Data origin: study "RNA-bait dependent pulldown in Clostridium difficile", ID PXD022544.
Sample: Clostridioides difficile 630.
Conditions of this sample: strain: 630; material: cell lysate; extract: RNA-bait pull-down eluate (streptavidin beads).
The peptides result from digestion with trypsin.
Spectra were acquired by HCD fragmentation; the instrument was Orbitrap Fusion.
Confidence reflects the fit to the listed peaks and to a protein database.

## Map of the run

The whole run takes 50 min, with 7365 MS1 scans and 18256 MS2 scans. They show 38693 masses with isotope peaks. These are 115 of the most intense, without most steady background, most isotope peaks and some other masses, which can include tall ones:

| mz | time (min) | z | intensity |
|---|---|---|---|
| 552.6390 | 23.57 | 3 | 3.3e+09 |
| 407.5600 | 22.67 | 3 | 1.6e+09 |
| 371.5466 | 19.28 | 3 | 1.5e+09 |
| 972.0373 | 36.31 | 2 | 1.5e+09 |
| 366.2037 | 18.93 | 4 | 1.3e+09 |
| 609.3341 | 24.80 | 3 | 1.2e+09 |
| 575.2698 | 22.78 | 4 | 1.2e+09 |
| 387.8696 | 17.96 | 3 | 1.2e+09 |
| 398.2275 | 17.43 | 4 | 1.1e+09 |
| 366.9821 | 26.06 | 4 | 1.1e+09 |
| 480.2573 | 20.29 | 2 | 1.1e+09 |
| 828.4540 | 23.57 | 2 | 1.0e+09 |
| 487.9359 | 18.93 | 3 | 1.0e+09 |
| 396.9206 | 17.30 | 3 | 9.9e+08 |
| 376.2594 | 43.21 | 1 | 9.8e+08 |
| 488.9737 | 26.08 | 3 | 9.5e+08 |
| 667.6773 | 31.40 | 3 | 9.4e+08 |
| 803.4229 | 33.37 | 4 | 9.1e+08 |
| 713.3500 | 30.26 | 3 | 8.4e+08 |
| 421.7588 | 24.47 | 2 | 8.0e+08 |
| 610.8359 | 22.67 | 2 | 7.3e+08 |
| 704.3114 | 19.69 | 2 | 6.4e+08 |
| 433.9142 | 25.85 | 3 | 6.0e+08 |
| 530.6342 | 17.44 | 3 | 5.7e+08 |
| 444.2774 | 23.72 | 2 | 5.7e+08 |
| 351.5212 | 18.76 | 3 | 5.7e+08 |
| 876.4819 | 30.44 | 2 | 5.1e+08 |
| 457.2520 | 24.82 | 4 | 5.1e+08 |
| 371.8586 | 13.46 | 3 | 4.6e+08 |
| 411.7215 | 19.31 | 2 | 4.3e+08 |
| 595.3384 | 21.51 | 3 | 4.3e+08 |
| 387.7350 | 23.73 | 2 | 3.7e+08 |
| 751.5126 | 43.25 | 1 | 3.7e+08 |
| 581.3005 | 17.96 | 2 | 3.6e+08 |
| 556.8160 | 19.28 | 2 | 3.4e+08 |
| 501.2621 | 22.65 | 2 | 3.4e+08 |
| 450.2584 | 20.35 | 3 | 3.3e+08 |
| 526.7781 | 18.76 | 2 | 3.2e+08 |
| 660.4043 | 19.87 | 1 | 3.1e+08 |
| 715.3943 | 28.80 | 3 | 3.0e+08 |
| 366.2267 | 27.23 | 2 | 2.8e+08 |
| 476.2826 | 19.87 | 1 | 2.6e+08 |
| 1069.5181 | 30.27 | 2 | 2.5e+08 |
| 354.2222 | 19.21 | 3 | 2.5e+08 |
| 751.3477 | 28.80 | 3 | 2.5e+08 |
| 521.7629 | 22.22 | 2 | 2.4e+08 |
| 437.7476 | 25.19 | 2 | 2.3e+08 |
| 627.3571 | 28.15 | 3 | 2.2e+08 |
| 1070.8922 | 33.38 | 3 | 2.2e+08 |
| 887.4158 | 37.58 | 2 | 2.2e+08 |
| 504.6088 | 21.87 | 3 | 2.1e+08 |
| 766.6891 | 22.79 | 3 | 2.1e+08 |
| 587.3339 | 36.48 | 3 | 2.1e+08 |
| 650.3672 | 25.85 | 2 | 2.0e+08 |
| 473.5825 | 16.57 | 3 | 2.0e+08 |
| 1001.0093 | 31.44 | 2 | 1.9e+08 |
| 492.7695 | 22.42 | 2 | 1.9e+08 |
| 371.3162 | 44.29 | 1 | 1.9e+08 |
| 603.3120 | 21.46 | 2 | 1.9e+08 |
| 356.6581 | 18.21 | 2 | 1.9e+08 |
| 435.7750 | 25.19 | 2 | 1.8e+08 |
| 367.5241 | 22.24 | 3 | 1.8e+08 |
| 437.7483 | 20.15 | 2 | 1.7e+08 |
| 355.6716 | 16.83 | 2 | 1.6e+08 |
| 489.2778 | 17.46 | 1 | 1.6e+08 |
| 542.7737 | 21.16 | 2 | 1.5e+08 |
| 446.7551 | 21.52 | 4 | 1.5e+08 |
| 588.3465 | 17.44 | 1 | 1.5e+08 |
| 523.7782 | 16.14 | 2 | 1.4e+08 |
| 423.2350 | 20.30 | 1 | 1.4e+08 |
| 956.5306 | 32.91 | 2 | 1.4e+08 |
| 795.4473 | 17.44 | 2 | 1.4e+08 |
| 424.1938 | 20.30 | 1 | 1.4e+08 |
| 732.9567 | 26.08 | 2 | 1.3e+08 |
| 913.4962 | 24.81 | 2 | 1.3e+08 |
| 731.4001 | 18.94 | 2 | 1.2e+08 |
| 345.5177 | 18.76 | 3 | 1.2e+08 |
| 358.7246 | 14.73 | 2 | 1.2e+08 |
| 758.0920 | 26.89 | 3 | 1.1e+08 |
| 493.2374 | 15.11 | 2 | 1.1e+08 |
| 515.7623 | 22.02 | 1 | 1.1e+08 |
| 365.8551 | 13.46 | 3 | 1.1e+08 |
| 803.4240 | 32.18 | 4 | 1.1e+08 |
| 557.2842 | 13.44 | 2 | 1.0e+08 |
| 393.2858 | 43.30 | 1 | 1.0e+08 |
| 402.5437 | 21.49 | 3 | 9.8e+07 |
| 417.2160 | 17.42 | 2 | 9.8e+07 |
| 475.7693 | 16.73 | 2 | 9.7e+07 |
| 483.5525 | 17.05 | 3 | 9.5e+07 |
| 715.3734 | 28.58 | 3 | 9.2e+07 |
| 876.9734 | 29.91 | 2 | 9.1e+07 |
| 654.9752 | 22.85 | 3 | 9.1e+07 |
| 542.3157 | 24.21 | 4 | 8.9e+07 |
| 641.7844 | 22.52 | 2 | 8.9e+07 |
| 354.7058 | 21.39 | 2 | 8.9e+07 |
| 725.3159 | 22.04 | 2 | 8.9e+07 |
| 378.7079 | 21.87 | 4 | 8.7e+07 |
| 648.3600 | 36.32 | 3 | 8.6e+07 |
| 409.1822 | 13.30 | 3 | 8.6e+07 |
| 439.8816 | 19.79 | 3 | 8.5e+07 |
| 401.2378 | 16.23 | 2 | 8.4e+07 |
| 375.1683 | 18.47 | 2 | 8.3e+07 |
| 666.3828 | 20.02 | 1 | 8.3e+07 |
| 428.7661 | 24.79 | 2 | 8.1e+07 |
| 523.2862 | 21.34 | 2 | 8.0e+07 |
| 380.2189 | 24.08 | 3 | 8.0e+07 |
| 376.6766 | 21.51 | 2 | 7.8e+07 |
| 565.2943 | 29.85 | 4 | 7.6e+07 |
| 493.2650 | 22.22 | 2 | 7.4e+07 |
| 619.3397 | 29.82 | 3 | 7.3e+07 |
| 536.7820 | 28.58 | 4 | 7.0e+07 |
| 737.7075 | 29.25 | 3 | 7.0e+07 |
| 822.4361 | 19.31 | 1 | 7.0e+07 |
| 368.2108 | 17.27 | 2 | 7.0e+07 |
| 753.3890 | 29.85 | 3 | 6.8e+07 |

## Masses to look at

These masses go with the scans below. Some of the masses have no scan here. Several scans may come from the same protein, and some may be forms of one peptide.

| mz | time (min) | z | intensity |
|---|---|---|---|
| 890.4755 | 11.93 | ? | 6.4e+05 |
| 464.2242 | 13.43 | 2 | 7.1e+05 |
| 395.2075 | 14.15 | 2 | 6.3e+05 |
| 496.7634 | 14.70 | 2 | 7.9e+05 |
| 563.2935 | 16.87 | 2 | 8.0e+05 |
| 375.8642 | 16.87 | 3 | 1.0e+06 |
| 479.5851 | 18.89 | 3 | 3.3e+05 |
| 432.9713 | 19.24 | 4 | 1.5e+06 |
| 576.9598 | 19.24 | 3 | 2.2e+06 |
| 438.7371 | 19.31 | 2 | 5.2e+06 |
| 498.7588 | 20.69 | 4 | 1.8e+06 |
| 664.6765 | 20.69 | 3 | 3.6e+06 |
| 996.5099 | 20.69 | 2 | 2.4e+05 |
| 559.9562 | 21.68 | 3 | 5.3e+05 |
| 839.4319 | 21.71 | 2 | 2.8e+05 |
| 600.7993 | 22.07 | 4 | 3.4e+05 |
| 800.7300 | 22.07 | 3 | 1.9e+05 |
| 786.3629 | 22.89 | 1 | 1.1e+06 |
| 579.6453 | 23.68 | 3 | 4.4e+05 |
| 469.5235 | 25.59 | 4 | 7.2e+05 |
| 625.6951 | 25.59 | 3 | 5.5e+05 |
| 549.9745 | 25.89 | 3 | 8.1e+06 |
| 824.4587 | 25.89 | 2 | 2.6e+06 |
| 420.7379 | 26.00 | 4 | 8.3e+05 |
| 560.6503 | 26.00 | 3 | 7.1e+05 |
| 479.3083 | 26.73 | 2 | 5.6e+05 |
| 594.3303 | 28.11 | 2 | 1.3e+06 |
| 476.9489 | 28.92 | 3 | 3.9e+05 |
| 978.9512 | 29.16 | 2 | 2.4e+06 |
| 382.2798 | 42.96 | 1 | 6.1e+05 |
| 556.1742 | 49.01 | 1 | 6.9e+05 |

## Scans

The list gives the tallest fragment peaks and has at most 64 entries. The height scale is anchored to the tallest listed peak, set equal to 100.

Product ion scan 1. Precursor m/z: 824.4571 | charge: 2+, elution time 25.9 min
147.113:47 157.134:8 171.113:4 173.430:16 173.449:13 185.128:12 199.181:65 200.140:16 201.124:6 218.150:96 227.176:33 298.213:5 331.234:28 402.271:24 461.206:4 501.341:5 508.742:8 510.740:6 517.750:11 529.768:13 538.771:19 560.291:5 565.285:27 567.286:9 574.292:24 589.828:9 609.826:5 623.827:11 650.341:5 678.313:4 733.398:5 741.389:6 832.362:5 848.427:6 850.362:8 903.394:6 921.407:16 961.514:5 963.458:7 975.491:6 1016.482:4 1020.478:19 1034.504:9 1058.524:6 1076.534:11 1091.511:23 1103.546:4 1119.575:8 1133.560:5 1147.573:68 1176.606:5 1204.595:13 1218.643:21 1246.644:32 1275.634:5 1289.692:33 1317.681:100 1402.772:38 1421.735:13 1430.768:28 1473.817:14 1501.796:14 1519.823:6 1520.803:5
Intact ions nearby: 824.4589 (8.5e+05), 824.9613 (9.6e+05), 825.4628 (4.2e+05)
Plausible peptides:
1. LIAGDDRYATAVAIAK - 0.99
Source protein: Cell wall binding protein cwp2 (cwp2, Q183M5)
Matched peaks: 147.113 = y(1); 157.134 = int IA-28; 171.113 = int AV; 185.128 = int IA; 199.181 = a(2); 200.140 = y(2)-18; 201.124 = y(2)-17; 218.150 = y(2); 227.176 = b(2); 298.213 = b(3); 331.234 = y(3); 402.271 = y(4); 501.341 = y(5); 529.768 = b(10)-18(2+); 538.771 = b(10)(2+); 565.285 = b(11)-18(2+); 574.292 = b(11)(2+); 589.828 = y(11)(2+); 623.827 = b(12)(2+); 650.341 = b(13)-18(2+); 741.389 = b(7); 975.491 = b(9); 1058.524 = b(10)-18; 1076.534 = b(10); 1119.575 = a(11); 1147.573 = b(11); 1218.643 = a(12); 1246.644 = b(12); 1289.692 = a(13); 1317.681 = b(13); 1402.772 = a(14); 1421.735 = y(14); 1430.768 = b(14); 1501.796 = b(15)

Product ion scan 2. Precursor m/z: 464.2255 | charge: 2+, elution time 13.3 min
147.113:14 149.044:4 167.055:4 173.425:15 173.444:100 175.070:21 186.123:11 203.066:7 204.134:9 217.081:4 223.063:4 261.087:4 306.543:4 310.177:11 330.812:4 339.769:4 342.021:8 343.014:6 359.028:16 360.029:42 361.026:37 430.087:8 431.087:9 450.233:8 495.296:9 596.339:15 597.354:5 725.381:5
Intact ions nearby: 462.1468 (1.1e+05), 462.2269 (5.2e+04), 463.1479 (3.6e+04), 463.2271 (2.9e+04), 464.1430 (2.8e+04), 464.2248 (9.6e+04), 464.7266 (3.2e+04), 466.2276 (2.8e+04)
Plausible peptides:
1. DSETGKYK - 0.99
Source protein: Cell wall binding protein cwp2 (cwp2, Q183M5)
Matched peaks: 147.113 = y(1); 175.070 = a(2); 203.066 = b(2); 310.177 = y(2); 450.233 = int TGKY; 495.296 = y(4); 596.339 = y(5); 725.381 = y(6)

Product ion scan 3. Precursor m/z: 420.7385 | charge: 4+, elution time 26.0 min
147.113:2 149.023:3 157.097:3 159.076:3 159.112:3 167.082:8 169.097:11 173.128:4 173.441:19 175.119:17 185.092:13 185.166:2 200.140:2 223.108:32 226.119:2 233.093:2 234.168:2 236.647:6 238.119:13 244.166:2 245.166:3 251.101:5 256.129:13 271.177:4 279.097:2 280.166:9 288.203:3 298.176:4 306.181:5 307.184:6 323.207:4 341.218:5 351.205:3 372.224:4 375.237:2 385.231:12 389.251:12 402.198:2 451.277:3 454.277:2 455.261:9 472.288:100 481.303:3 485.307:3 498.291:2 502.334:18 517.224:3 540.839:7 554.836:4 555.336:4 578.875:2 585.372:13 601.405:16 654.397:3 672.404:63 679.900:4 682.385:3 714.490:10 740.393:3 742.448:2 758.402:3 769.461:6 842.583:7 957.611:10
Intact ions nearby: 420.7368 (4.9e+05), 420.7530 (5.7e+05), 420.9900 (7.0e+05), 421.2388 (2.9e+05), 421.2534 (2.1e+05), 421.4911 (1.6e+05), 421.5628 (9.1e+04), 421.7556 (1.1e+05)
Plausible peptides:
1. ASYDSAKDKLVITLR - 0.99
Source protein: Cell wall binding protein cwp2 (cwp2, Q183M5)
Matched peaks: 159.076 = b(2); 175.119 = y(1); 271.177 = y(2)-17; 288.203 = y(2); 372.224 = y(3)-17; 389.251 = y(3); 402.198 = int DSAK; 485.307 = y(4)-17; 502.334 = y(4); 578.875 = y(10)(2+); 601.405 = y(5); 679.900 = y(12)(2+); 714.490 = y(6); 842.583 = y(7); 957.611 = y(8)

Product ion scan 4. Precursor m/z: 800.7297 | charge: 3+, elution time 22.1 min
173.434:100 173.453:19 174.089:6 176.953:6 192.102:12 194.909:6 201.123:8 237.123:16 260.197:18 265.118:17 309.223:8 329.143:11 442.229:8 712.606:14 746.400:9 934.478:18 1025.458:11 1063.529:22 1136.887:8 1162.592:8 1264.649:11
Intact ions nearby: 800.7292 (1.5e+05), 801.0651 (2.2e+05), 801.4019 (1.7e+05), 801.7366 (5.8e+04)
Plausible peptides:
1. YTDASGKATELTVESTNEKDLK - 0.90
Source protein: Cell wall binding protein cwp2 (cwp2, Q183M5)
Matched peaks: 237.123 = a(2); 260.197 = y(2); 265.118 = b(2); 746.400 = y(6); 934.478 = y(8); 1063.529 = y(9); 1162.592 = y(10)

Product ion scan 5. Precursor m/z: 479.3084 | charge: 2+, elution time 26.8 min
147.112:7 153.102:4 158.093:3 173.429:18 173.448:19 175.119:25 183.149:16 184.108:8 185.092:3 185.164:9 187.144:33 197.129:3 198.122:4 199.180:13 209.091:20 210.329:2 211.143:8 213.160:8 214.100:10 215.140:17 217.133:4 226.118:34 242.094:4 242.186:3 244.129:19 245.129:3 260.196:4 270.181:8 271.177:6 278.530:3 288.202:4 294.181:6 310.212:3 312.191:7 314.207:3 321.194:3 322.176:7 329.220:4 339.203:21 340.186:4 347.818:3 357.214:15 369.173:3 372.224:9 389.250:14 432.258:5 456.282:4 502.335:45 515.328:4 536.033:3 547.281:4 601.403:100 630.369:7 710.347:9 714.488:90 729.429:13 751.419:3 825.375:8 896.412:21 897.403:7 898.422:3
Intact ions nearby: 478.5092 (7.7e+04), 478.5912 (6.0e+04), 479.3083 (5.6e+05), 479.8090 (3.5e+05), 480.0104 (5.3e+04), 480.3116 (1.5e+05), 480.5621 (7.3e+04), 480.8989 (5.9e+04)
Relative to scan 3, this peptide measures about 722.32 Da lighter. Shared peaks include scan 3's y(1), y(2), y(3), y(4), y(5) and y(6).
Plausible peptides:
1. DKLVITLR - 0.99
Source protein: Cell wall binding protein cwp2 (cwp2, Q183M5)
Matched peaks: 158.093 = y(1)-17; 175.119 = y(1); 185.164 = int LV-28; 187.144 = int IT-28; 197.129 = int IT-18; 213.160 = int LV; 215.140 = int IT; 226.118 = b(2)-18; 242.186 = int KL; 244.129 = b(2); 271.177 = y(2)-17; 288.202 = y(2); 314.207 = int VIT; 329.220 = a(3); 339.203 = b(3)-18; 340.186 = b(3)-17; 357.214 = b(3); 372.224 = y(3)-17; 389.250 = y(3); 456.282 = b(4); 502.335 = y(4); 601.403 = y(5); 714.488 = y(6)
Likely interfering peptide: IPLTIADYDREK/3 at m/z 478.59, with 147.112 = y(1); 211.143 = b(2); 432.258 = y(3); 547.281 = y(4); 710.347 = y(5); 825.375 = y(6); 896.412 = y(7)

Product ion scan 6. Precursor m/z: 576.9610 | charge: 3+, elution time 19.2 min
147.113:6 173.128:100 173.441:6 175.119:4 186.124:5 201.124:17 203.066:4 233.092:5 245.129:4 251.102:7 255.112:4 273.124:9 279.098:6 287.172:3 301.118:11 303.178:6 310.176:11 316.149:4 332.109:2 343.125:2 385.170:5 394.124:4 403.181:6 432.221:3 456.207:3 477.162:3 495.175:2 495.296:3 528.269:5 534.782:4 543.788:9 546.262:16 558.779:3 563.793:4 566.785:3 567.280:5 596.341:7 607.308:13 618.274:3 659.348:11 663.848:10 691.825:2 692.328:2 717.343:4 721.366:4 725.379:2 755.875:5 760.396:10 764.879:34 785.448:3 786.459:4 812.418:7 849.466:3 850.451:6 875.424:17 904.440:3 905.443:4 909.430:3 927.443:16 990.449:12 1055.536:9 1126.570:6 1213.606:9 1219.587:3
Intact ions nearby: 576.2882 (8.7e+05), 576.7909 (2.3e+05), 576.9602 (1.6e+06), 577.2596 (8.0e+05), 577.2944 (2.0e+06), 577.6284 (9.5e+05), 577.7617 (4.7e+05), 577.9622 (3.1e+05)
Compared with scan 2, the neutral mass is about 801.42 Da heavier. Shared peaks include that scan's y(1), y(2), y(4), y(5) and y(6).
Plausible peptides:
1. SISDISAKDSETGKYK - 0.99
Source protein: Cell wall binding protein cwp2 (cwp2, Q183M5)
Matched peaks: 147.113 = y(1); 173.128 = a(2); 186.124 = int GK; 201.124 = b(2); 203.066 = int SD; 287.172 = int SAK; 310.176 = y(2); 316.149 = int ISD; 332.109 = int DSE; 385.170 = b(4)-18; 403.181 = b(4); 495.296 = y(4); 528.269 = y(9)(2+); 563.793 = y(10)(2+); 596.341 = y(5); 607.308 = y(11)(2+); 663.848 = y(12)(2+); 721.366 = y(13)(2+); 725.379 = y(6); 755.875 = y(14)-18(2+); 764.879 = y(14)(2+); 812.418 = y(7); 909.430 = y(8)-18; 927.443 = y(8); 1055.536 = y(9); 1126.570 = y(10); 1213.606 = y(11)
Likely interfering peptide: YDDTINEQR/2 at m/z 577.26, with 175.119 = y(1); 279.098 = b(2); 303.178 = y(2); 394.124 = b(3); 432.221 = y(3); 495.175 = b(4); 546.262 = y(4); 659.348 = y(5); 760.396 = y(6); 875.424 = y(7); 990.449 = y(8)

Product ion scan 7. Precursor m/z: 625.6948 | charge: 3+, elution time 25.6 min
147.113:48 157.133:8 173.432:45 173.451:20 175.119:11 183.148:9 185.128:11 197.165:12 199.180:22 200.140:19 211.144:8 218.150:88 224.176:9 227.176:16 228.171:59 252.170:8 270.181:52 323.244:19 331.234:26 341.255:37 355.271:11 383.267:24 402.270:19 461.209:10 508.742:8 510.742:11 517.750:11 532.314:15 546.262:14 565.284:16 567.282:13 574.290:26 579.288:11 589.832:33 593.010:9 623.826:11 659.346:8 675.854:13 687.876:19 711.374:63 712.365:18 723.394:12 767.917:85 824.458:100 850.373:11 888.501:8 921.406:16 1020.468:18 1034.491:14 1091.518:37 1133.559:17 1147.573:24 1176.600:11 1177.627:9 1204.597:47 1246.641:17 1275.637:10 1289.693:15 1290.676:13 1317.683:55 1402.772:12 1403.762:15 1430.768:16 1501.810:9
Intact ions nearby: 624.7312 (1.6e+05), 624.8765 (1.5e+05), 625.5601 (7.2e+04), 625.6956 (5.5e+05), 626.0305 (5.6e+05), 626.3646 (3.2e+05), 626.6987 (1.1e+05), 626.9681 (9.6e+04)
Relative to scan 1, the neutral mass is about 227.16 Da heavier. Recurring here: scan 1's y(1), y(2), y(3), y(4) and y(11)(2+). Moved by the same mass, divided by the ion's charge: that scan's b(11)(2+) to 687.876 (b(13)(2+) here).
Plausible peptides:
1. VKLIAGDDRYATAVAIAK - 0.99
Source protein: Cell wall binding protein cwp2 (cwp2, Q183M5)
Matched peaks: 147.113 = y(1); 157.133 = int IA-28; 185.128 = int IA; 199.180 = int LI-28; 200.140 = y(2)-18; 211.144 = b(2)-17; 218.150 = y(2); 227.176 = int LI; 228.171 = b(2); 323.244 = b(3)-18; 331.234 = y(3); 341.255 = b(3); 355.271 = int KLI; 402.270 = y(4); 532.314 = y(10)(2+); 589.832 = y(11)(2+); 675.854 = y(13)(2+); 687.876 = b(13)(2+); 711.374 = y(14)(2+); 767.917 = y(15)(2+); 824.458 = y(16)(2+); 888.501 = y(17)(2+)

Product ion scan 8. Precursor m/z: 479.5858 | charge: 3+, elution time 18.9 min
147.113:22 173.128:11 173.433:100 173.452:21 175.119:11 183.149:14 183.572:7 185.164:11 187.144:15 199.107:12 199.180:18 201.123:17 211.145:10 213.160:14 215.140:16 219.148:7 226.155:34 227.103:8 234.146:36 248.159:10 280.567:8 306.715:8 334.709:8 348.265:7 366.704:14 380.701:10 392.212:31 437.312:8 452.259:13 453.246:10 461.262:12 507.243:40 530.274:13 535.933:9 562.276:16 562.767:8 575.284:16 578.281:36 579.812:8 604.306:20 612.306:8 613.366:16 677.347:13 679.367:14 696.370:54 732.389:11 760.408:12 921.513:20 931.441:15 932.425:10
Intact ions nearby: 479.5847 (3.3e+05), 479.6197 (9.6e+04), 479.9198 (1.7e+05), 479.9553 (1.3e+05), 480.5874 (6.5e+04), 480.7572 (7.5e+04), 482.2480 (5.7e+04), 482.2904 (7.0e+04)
Plausible peptides:
1. LTVKGNM(+15.99)VAN(+0.98)GTSK - 0.99
Source protein: Cell wall binding protein cwp2 (cwp2, Q183M5)
Matched peaks: 147.113 = y(1); 187.144 = a(2); 215.140 = b(2); 234.146 = y(2); 380.701 = b(7)(2+); 392.212 = y(4); 507.243 = y(5); 530.274 = y(11)-64(2+); 562.276 = y(11)(2+); 578.281 = y(6); 613.366 = b(6); 677.347 = y(7); 760.408 = b(7)

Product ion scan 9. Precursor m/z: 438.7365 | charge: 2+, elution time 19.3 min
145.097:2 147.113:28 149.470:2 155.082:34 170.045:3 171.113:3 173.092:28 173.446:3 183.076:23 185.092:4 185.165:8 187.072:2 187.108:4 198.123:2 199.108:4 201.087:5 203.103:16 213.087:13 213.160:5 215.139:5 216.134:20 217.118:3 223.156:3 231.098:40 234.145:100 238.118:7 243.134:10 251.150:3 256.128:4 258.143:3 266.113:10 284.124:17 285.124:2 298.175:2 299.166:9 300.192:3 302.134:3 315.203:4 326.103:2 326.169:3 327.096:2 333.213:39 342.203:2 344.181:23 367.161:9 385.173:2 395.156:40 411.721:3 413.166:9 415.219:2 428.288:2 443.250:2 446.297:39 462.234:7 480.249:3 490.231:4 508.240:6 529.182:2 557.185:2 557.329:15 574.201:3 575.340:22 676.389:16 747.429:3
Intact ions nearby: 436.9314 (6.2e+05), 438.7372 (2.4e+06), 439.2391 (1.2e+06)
Plausible peptides:
1. EATELVSK - 0.99
Source protein: Cell wall binding protein cwp2 (cwp2, Q183M5)
Matched peaks: 147.113 = y(1); 173.092 = a(2); 183.076 = b(2)-18; 185.165 = int LV-28; 187.108 = int VS; 201.087 = b(2); 203.103 = int TE-28; 213.087 = int TE-18; 213.160 = int LV; 215.139 = y(4)-17(2+); 216.134 = y(2)-18; 217.118 = y(2)-17; 231.098 = int TE; 234.145 = y(2); 243.134 = int EL; 284.124 = b(3)-18; 300.192 = int LVS; 302.134 = b(3); 315.203 = y(3)-18; 326.169 = int TEL-18; 333.213 = y(3); 342.203 = int ELV; 344.181 = int TEL; 413.166 = b(4)-18; 415.219 = int ATEL; 428.288 = y(4)-18; 443.250 = int TELV; 446.297 = y(4); 557.329 = y(5)-18; 575.340 = y(5); 676.389 = y(6); 747.429 = y(7)

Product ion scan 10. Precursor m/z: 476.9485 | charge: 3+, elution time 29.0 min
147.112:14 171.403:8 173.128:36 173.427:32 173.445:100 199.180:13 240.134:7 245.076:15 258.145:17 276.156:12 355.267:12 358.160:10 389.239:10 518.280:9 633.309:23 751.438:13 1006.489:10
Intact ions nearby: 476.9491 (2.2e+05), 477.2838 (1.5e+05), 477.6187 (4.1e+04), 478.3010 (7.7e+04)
Plausible peptides:
1. LKIITNIDELEK - 0.99
Source protein: Cell wall binding protein cwp2 (cwp2, Q183M5)
Matched peaks: 147.112 = y(1); 258.145 = y(2)-18; 276.156 = y(2); 355.267 = b(3); 358.160 = int IDE; 389.239 = y(3); 518.280 = y(4); 633.309 = y(5)

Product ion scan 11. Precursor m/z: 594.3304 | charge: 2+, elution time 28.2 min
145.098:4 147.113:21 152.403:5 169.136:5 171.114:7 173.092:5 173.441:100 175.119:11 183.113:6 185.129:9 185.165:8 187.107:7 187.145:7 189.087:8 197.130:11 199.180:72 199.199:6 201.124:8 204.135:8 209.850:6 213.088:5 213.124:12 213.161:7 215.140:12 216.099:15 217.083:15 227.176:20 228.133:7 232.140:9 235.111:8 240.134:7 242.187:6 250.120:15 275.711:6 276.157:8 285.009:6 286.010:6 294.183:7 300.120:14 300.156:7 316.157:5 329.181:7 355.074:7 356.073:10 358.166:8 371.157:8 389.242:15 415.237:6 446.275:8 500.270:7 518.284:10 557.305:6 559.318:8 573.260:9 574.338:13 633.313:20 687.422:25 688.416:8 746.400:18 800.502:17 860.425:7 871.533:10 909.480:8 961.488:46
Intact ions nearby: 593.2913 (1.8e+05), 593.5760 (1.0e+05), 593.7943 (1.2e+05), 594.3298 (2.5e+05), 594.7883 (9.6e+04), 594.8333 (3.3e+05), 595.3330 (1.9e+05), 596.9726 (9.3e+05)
Against scan 10, this peptide measures about 241.18 Da lighter. The peaks in common include that scan's y(1), y(2), y(3), y(4) and y(5).
Plausible peptides:
1. IITNIDELEK - 0.99
Source protein: Cell wall binding protein cwp2 (cwp2, Q183M5)
Matched peaks: 147.113 = y(1); 199.180 = a(2); 227.176 = b(2); 276.157 = y(2); 329.181 = int ITN; 358.166 = int IDE; 389.242 = y(3); 500.270 = y(4)-18; 518.284 = y(4); 633.313 = y(5); 746.400 = y(6); 961.488 = y(8)

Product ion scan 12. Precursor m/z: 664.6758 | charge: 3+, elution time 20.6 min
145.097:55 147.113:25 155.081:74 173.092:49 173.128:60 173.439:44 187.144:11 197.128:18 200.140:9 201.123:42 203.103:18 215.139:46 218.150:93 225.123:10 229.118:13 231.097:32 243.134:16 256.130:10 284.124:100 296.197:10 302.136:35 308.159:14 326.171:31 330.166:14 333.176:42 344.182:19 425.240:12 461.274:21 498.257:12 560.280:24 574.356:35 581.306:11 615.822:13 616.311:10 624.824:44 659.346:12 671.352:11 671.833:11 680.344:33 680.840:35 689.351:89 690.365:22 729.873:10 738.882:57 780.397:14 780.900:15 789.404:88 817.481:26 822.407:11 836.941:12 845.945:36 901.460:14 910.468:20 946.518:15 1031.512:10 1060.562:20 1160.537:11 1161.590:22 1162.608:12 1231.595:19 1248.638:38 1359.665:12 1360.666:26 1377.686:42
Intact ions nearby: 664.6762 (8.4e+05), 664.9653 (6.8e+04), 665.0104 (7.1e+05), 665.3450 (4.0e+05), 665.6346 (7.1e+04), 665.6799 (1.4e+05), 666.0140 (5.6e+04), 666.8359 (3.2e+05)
Plausible peptides:
1. ATELTVESTNEKDLKDAK - 0.99
Source protein: Cell wall binding protein cwp2 (cwp2, Q183M5)
Matched peaks: 145.097 = a(2); 147.113 = y(1); 155.081 = b(2)-18; 173.092 = b(2); 187.144 = int LT-28; 197.128 = int LT-18; 200.140 = y(2)-18; 201.123 = y(2)-17; 203.103 = int TE-28; 215.139 = int LT; 218.150 = y(2); 225.123 = int EL-18; 229.118 = int VE; 231.097 = int TE; 243.134 = int EL; 284.124 = b(3)-18; 302.136 = b(3); 326.171 = int TEL-18; 330.166 = int TVE; 333.176 = y(3); 344.182 = int TEL; 461.274 = y(4); 498.257 = b(5)-18; 574.356 = y(5); 581.306 = y(10)(2+); 615.822 = y(11)-18(2+); 616.311 = y(11)-17(2+); 624.824 = y(11)(2+); 680.344 = y(12)-18(2+); 680.840 = y(12)-17(2+); 689.351 = y(12)(2+); 729.873 = y(13)-18(2+); 738.882 = y(13)(2+); 780.397 = y(14)-18(2+); 780.900 = y(14)-17(2+); 789.404 = y(14)(2+); 817.481 = y(7); 836.941 = y(15)-18(2+); 845.945 = y(15)(2+); 901.460 = y(16)-18(2+); 910.468 = y(16)(2+); 946.518 = y(8); 1060.562 = y(9); 1248.638 = y(11); 1359.665 = y(12)-18; 1360.666 = y(12)-17; 1377.686 = y(12)

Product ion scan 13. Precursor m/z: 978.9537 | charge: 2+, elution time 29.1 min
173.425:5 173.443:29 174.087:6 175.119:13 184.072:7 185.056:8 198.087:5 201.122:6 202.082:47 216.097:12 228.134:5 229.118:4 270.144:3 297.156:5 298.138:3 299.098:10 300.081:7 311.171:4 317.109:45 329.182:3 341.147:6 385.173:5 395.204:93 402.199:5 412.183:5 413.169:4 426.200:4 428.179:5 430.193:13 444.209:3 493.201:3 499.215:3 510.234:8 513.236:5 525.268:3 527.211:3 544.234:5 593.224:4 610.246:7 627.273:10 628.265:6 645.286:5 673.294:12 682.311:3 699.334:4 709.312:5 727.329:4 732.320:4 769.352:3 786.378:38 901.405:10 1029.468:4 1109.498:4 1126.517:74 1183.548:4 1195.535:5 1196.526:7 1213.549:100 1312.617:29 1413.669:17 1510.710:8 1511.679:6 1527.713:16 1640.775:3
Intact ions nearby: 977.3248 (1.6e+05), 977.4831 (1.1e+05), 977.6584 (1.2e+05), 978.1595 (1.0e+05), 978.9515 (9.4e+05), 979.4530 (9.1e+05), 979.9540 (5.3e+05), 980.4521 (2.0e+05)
Plausible peptides:
1. NSDLNTVSPQDLYDGYR - 0.99
Source protein: Cell wall binding protein cwp2 (cwp2, Q183M5)
Matched peaks: 174.087 = a(2); 175.119 = y(1); 184.072 = b(2)-18; 185.056 = b(2)-17; 198.087 = int NT-18; 201.122 = int TV; 202.082 = b(2); 216.097 = int NT; 228.134 = int LN; 229.118 = int DL; 299.098 = b(3)-18; 300.081 = b(3)-17; 311.171 = int LNT-18; 317.109 = b(3); 329.182 = int LNT; 341.147 = int PQD; 395.204 = y(3); 402.199 = a(4); 412.183 = b(4)-18; 413.169 = b(4)-17; 428.179 = int SPQD; 430.193 = b(4); 444.209 = int DLNT; 493.201 = y(4)-17; 510.234 = y(4); 527.211 = b(5)-17; 544.234 = b(5); 627.273 = b(6)-18; 645.286 = b(6); 673.294 = y(5); 727.329 = b(7)-17; 732.320 = int PQDLYD; 769.352 = y(6)-17; 786.378 = y(6); 901.405 = y(7); 1029.468 = y(8); 1109.498 = y(9)-17; 1126.517 = y(9); 1195.535 = y(10)-18; 1196.526 = y(10)-17; 1213.549 = y(10); 1312.617 = y(11); 1413.669 = y(12); 1527.713 = y(13)

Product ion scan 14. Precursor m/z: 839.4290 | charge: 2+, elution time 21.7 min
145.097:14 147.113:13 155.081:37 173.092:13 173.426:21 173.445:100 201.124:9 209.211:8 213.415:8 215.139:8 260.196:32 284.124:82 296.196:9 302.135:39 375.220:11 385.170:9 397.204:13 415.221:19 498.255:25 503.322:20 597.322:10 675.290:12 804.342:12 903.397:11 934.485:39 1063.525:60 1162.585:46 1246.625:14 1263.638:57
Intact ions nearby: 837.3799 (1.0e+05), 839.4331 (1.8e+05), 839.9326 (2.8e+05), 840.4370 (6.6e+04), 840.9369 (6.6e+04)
Compared with scan 12, this peptide measures about 314.16 Da lighter. Recurring here: scan 12's b(2), b(3) and y(1). Shifted by that mass: that scan's y(5) to 260.196 (y(2) here), y(7) to 503.322 (y(4) here), y(11) to 934.485 (y(8) here), y(12) to 1063.525 (y(9) here).
Plausible peptides:
1. ATELTVESTNEKDLK - 0.99
Source protein: Cell wall binding protein cwp2 (cwp2, Q183M5)
Matched peaks: 145.097 = a(2); 147.113 = y(1); 155.081 = b(2)-18; 173.092 = b(2); 201.124 = int TV; 215.139 = int LT; 260.196 = y(2); 284.124 = b(3)-18; 302.135 = b(3); 375.220 = y(3); 397.204 = b(4)-18; 415.221 = b(4); 498.255 = b(5)-18; 503.322 = y(4); 597.322 = b(6)-18; 934.485 = y(8); 1063.525 = y(9); 1162.585 = y(10); 1246.625 = y(11)-17; 1263.638 = y(11)

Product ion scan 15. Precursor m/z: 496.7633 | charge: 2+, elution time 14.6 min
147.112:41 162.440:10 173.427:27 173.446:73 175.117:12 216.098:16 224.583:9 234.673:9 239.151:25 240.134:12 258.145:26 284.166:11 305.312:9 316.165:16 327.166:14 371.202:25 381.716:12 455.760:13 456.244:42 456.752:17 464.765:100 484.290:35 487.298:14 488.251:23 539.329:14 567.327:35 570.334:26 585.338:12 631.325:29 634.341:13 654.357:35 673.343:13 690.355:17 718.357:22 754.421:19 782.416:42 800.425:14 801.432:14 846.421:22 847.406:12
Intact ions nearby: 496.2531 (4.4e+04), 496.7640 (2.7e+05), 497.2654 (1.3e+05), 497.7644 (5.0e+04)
Plausible peptides:
1. VRDLM(+15.99)SQK - 0.98
Source protein: Cell wall binding protein cwp2 (cwp2, Q183M5)
Matched peaks: 147.112 = y(1); 239.151 = b(2)-17; 258.145 = y(2)-17; 316.165 = b(5)(2+); 371.202 = b(3); 464.765 = prec-64(2+); 484.290 = b(4); 488.251 = prec-17(2+); 567.327 = b(5)-64; 631.325 = b(5); 654.357 = b(6)-64; 718.357 = b(6); 782.416 = b(7)-64; 846.421 = b(7)

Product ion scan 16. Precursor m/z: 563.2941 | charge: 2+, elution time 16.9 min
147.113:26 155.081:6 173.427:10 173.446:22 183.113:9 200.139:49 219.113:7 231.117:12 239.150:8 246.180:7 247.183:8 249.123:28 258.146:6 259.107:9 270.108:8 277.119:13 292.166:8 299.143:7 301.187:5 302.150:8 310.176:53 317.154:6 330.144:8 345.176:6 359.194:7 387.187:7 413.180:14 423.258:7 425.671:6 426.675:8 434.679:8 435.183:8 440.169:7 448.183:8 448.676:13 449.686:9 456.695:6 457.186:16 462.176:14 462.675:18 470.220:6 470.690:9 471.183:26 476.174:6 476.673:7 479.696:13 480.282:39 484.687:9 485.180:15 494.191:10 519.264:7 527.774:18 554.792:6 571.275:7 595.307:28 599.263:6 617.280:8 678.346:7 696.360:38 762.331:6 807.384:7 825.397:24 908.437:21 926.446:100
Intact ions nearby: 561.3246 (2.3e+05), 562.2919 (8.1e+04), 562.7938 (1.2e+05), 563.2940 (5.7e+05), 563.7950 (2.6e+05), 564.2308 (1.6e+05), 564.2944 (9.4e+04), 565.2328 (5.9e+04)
Plausible peptides:
1. AKTETN(+0.98)GIYK - 0.99
Source protein: Cell wall binding protein cwp2 (cwp2, Q183M5)
Matched peaks: 147.113 = y(1); 183.113 = b(2)-17; 200.139 = b(2); 292.166 = y(2)-18; 301.187 = b(3); 310.176 = y(2); 359.194 = int KTE; 387.187 = int TN(+0.98)GI; 423.258 = y(3); 480.282 = y(4); 519.264 = y(9)-17(2+); 527.774 = y(9)(2+); 595.307 = y(5); 678.346 = y(6)-18; 696.360 = y(6); 807.384 = y(7)-18; 825.397 = y(7); 908.437 = y(8)-18; 926.446 = y(8)

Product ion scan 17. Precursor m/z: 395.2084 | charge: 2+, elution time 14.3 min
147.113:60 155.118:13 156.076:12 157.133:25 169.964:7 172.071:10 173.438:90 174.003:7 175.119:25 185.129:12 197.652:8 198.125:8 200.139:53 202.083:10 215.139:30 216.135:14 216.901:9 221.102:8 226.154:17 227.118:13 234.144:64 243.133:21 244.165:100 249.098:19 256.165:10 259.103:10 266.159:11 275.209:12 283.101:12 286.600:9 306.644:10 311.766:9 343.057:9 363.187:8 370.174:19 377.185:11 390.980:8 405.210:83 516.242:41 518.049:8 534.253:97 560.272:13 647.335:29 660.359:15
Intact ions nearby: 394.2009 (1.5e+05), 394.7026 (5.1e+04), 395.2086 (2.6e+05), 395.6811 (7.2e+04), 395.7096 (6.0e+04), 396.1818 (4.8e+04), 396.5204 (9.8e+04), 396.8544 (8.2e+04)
Plausible peptides:
1. AALEGNSK - 0.98
Source protein: Cell wall binding protein cwp2 (cwp2, Q183M5)
Matched peaks: 147.113 = y(1); 216.135 = y(2)-18; 234.144 = y(2); 256.165 = b(3); 259.103 = int GNS; 405.210 = y(4); 516.242 = y(5)-18; 534.253 = y(5); 647.335 = y(6)

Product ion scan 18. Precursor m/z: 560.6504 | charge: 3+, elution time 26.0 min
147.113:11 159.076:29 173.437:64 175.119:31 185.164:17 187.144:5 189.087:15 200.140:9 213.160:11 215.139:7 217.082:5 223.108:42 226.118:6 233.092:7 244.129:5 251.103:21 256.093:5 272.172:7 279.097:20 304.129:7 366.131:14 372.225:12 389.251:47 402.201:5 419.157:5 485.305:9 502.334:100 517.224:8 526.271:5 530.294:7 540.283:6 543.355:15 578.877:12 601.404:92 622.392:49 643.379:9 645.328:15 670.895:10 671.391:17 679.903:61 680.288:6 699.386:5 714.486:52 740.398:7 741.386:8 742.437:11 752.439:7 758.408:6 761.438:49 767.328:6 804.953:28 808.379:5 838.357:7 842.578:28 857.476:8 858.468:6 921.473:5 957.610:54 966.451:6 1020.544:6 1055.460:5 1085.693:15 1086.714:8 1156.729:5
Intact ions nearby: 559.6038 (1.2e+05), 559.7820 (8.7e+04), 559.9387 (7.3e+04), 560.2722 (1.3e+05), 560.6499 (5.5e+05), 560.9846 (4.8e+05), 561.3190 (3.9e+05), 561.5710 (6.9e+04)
The same neutral mass as scan 3, in a different charge state and at about the same time. The peaks in common include that scan's y(3), y(4), y(5), y(6), y(7), y(8), y(10)(2+) and y(12)(2+).
Plausible peptides:
1. ASYDSAKDKLVITLR - 0.99
Source protein: Cell wall binding protein cwp2 (cwp2, Q183M5)
Matched peaks: 159.076 = b(2); 175.119 = y(1); 185.164 = int LV-28; 187.144 = int IT-28; 200.140 = int AK; 213.160 = int LV; 215.139 = int IT; 223.108 = int SY-28; 233.092 = int SY-18; 244.129 = int KD; 251.103 = int SY; 279.097 = int YD; 304.129 = b(3)-18; 366.131 = int SYD; 372.225 = y(3)-17; 389.251 = y(3); 402.201 = int DSAK; 419.157 = b(4)-18; 485.305 = y(4)-17; 502.334 = y(4); 543.355 = y(9)(2+); 578.877 = y(10)(2+); 601.404 = y(5); 622.392 = y(11)(2+); 670.895 = y(12)-18(2+); 671.391 = y(12)-17(2+); 679.903 = y(12)(2+); 714.486 = y(6); 761.438 = y(13)(2+); 804.953 = y(14)(2+); 838.357 = b(8); 842.578 = y(7); 957.610 = y(8); 966.451 = b(9)

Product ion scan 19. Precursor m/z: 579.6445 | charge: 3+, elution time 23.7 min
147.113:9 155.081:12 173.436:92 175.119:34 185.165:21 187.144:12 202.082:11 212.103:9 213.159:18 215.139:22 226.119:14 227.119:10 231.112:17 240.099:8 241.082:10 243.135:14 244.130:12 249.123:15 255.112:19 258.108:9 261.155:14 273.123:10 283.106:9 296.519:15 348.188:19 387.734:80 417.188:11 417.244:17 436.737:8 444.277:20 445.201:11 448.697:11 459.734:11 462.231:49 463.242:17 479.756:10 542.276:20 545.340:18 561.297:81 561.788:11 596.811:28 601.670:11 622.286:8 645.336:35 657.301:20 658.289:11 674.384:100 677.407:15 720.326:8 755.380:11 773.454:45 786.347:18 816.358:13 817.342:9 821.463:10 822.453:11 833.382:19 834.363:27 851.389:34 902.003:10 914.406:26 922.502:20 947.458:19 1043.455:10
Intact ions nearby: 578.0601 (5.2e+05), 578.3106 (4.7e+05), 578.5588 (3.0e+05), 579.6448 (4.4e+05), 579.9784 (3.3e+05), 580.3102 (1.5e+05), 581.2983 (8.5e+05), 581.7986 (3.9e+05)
Plausible peptides:
1. QTKYTDNIVIVNSNK - 0.99
Source protein: Cell wall binding protein cwp2 (cwp2, Q183M5)
Matched peaks: 147.113 = y(1); 212.103 = b(2)-18; 244.130 = y(2)-17; 261.155 = y(2); 348.188 = y(3); 445.201 = y(4)-17; 462.231 = y(4); 561.297 = y(5); 674.384 = y(6); 720.326 = b(6)-17; 773.454 = y(7); 833.382 = b(7)-18; 834.363 = b(7)-17; 851.389 = b(7)
Likely interfering peptide: IEQEDGYFR/2 at m/z 578.77, with 175.119 = y(1); 243.135 = b(2); 542.276 = y(4); 657.301 = y(5); 786.347 = y(6); 914.406 = y(7)

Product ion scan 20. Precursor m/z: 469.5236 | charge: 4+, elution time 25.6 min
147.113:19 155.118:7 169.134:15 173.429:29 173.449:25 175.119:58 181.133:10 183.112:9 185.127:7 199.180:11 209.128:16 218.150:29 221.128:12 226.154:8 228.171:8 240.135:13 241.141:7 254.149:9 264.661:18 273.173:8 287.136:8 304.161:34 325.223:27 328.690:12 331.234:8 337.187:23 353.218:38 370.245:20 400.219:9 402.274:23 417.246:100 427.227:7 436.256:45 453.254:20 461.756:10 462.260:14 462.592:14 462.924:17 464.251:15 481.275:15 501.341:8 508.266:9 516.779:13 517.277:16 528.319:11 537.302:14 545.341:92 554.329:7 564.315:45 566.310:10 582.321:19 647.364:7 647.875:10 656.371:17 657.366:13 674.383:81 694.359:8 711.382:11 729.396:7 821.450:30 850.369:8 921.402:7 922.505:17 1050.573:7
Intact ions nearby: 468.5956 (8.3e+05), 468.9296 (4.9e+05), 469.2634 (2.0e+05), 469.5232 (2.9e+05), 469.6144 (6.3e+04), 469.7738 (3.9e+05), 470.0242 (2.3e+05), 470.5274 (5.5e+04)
Same neutral mass as scan 7, in a different charge state and at about the same time. Recurring here: scan 7's b(2), y(1), y(2), y(3), y(4) and y(14)(2+).
Plausible peptides:
1. VKLIAGDDRYATAVAIAK - 0.90
Source protein: Cell wall binding protein cwp2 (cwp2, Q183M5)
Matched peaks: 147.113 = y(1); 218.150 = y(2); 228.171 = b(2); 331.234 = y(3); 402.274 = y(4); 501.341 = y(5); 566.310 = b(10)(2+); 711.382 = y(14)(2+)

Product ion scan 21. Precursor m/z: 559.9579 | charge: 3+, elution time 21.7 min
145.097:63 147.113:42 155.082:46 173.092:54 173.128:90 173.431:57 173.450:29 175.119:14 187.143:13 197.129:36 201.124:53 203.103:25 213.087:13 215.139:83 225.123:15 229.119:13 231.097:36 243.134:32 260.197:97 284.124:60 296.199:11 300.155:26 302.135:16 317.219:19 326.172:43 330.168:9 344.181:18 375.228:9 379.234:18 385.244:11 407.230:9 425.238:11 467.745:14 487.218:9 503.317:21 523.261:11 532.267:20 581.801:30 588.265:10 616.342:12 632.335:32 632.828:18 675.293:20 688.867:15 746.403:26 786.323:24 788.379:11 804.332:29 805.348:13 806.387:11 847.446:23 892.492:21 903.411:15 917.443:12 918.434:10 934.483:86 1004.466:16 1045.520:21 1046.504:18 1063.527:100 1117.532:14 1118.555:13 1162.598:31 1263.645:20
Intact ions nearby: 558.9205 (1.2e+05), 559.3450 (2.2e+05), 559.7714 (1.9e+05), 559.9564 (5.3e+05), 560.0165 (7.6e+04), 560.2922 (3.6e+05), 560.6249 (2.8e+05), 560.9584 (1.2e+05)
The same neutral mass as scan 14, at another charge and at about the same time. The peaks in common include that scan's y(1), y(2), y(3), y(4), y(8), y(9), y(10) and y(11).
Plausible peptides:
1. ATELTVESTNEKDLK - 0.99
Source protein: Cell wall binding protein cwp2 (cwp2, Q183M5)
Matched peaks: 145.097 = a(2); 147.113 = y(1); 155.082 = b(2)-18; 173.092 = b(2); 173.128 = int TV-28; 187.143 = int LT-28; 197.129 = int LT-18; 201.124 = int TV; 203.103 = int TE-28; 213.087 = int TE-18; 215.139 = int LT; 225.123 = int EL-18; 229.119 = int VE; 231.097 = int TE; 243.134 = int EL; 260.197 = y(2); 284.124 = b(3)-18; 302.135 = b(3); 326.172 = int TEL-18; 330.168 = int TVE; 344.181 = int TEL; 375.228 = y(3); 467.745 = y(8)(2+); 487.218 = int NEKD; 503.317 = y(4); 523.261 = y(9)-18(2+); 532.267 = y(9)(2+); 581.801 = y(10)(2+); 688.867 = y(12)(2+); 746.403 = y(6); 847.446 = y(7); 934.483 = y(8); 1045.520 = y(9)-18; 1046.504 = b(10); 1063.527 = y(9); 1162.598 = y(10); 1263.645 = y(11)

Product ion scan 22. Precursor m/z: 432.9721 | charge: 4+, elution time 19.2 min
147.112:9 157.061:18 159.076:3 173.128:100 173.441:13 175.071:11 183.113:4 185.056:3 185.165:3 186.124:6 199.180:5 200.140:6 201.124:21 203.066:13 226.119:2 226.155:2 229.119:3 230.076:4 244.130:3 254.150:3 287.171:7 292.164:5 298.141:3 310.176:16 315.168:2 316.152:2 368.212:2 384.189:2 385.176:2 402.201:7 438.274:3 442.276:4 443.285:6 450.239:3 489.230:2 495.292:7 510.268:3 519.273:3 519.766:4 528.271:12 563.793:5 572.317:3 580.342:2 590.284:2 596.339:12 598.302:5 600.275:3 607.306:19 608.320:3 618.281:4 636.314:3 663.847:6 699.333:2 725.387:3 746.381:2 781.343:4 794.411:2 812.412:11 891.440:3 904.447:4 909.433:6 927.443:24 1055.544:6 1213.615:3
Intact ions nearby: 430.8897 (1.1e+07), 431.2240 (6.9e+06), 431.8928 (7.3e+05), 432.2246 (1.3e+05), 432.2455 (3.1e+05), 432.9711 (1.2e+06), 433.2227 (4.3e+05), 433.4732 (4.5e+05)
The same neutral mass as scan 6, at another charge and at about the same time. Shared peaks include scan 6's y(7), y(8), y(9), y(9)(2+), y(10)(2+), y(11), y(11)(2+) and y(12)(2+).
Plausible peptides:
1. SISDISAKDSETGKYK - 0.99
Source protein: Cell wall binding protein cwp2 (cwp2, Q183M5)
Matched peaks: 147.112 = y(1); 159.076 = int SA; 173.128 = a(2); 175.071 = int SD-28; 183.113 = b(2)-18; 185.056 = int SD-18; 186.124 = int GK; 200.140 = int AK; 201.124 = b(2); 203.066 = int SD; 229.119 = int DI; 244.130 = int KD; 287.171 = int SAK; 292.164 = y(2)-18; 298.141 = int ISD-18; 310.176 = y(2); 315.168 = int AKD; 316.152 = int ISD; 385.176 = b(4)-18; 402.201 = int SAKD; 438.274 = y(3); 495.292 = y(4); 519.273 = y(9)-18(2+); 528.271 = y(9)(2+); 563.793 = y(10)(2+); 596.339 = y(5); 598.302 = y(11)-18(2+); 607.306 = y(11)(2+); 663.847 = y(12)(2+); 725.387 = y(6); 794.411 = y(7)-18; 812.412 = y(7); 909.433 = y(8)-18; 927.443 = y(8); 1055.544 = y(9); 1213.615 = y(11)

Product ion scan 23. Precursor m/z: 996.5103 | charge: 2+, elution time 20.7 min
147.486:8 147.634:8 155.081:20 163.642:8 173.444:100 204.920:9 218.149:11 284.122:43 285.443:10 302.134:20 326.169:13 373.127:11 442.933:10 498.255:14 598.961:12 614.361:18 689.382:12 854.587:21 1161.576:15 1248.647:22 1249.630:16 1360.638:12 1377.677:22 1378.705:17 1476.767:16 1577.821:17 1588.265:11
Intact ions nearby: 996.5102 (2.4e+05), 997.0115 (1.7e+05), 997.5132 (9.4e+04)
Same neutral mass as scan 12, in a different charge state and at about the same time. The peaks in common include that scan's b(3), y(2), y(11) and y(12).
Plausible peptides:
1. ATELTVESTNEKDLKDAK - 0.90
Source protein: Cell wall binding protein cwp2 (cwp2, Q183M5)
Matched peaks: 155.081 = b(2)-18; 218.149 = y(2); 284.122 = b(3)-18; 302.134 = b(3); 498.255 = b(5)-18; 689.382 = y(6); 1248.647 = y(11); 1360.638 = y(12)-17; 1377.677 = y(12); 1476.767 = y(13); 1577.821 = y(14)

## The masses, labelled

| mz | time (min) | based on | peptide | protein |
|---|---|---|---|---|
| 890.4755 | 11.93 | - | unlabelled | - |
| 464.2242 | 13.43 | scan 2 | DSETGKYK | cwp2 |
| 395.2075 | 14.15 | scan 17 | AALEGNSK | cwp2 |
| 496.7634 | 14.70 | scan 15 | VRDLM(+15.99)SQK | cwp2 |
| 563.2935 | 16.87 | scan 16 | AKTETN(+0.98)GIYK | cwp2 |
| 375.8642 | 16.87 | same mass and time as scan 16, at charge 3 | AKTETN(+0.98)GIYK | cwp2 |
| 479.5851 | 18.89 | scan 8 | LTVKGNM(+15.99)VAN(+0.98)GTSK | cwp2 |
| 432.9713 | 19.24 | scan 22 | SISDISAKDSETGKYK | cwp2 |
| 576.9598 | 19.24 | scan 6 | SISDISAKDSETGKYK | cwp2 |
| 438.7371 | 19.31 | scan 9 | EATELVSK | cwp2 |
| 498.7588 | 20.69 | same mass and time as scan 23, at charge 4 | ATELTVESTNEKDLKDAK | cwp2 |
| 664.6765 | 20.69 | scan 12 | ATELTVESTNEKDLKDAK | cwp2 |
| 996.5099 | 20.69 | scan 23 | ATELTVESTNEKDLKDAK | cwp2 |
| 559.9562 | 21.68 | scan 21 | ATELTVESTNEKDLK | cwp2 |
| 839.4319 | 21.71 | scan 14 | ATELTVESTNEKDLK | cwp2 |
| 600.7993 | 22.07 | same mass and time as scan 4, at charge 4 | YTDASGKATELTVESTNEKDLK | cwp2 |
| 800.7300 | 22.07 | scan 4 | YTDASGKATELTVESTNEKDLK | cwp2 |
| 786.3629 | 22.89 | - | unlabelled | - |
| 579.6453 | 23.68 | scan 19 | QTKYTDNIVIVNSNK | cwp2 |
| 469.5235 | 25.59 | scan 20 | VKLIAGDDRYATAVAIAK | cwp2 |
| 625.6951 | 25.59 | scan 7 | VKLIAGDDRYATAVAIAK | cwp2 |
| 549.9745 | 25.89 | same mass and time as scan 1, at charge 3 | LIAGDDRYATAVAIAK | cwp2 |
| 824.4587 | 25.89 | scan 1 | LIAGDDRYATAVAIAK | cwp2 |
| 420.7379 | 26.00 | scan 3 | ASYDSAKDKLVITLR | cwp2 |
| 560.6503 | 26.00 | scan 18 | ASYDSAKDKLVITLR | cwp2 |
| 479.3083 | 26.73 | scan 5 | DKLVITLR | cwp2 |
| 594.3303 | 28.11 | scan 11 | IITNIDELEK | cwp2 |
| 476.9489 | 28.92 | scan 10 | LKIITNIDELEK | cwp2 |
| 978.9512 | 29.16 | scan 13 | NSDLNTVSPQDLYDGYR | cwp2 |
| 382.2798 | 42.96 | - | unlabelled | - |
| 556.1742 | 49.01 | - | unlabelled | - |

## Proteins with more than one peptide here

- Scans 1, 2, 3, 4, 5, 6, 7, 8, 9, 10, 11, 12, 13, 14, 15, 16, 17, 18, 19, 20, 21, 22 and 23: 18 peptides of Cell wall binding protein cwp2 (cwp2, Q183M5). These scans cover residues 39-54, 77-88, 141-150, 156-170, 239-285 and 290-355 of its 623 residues.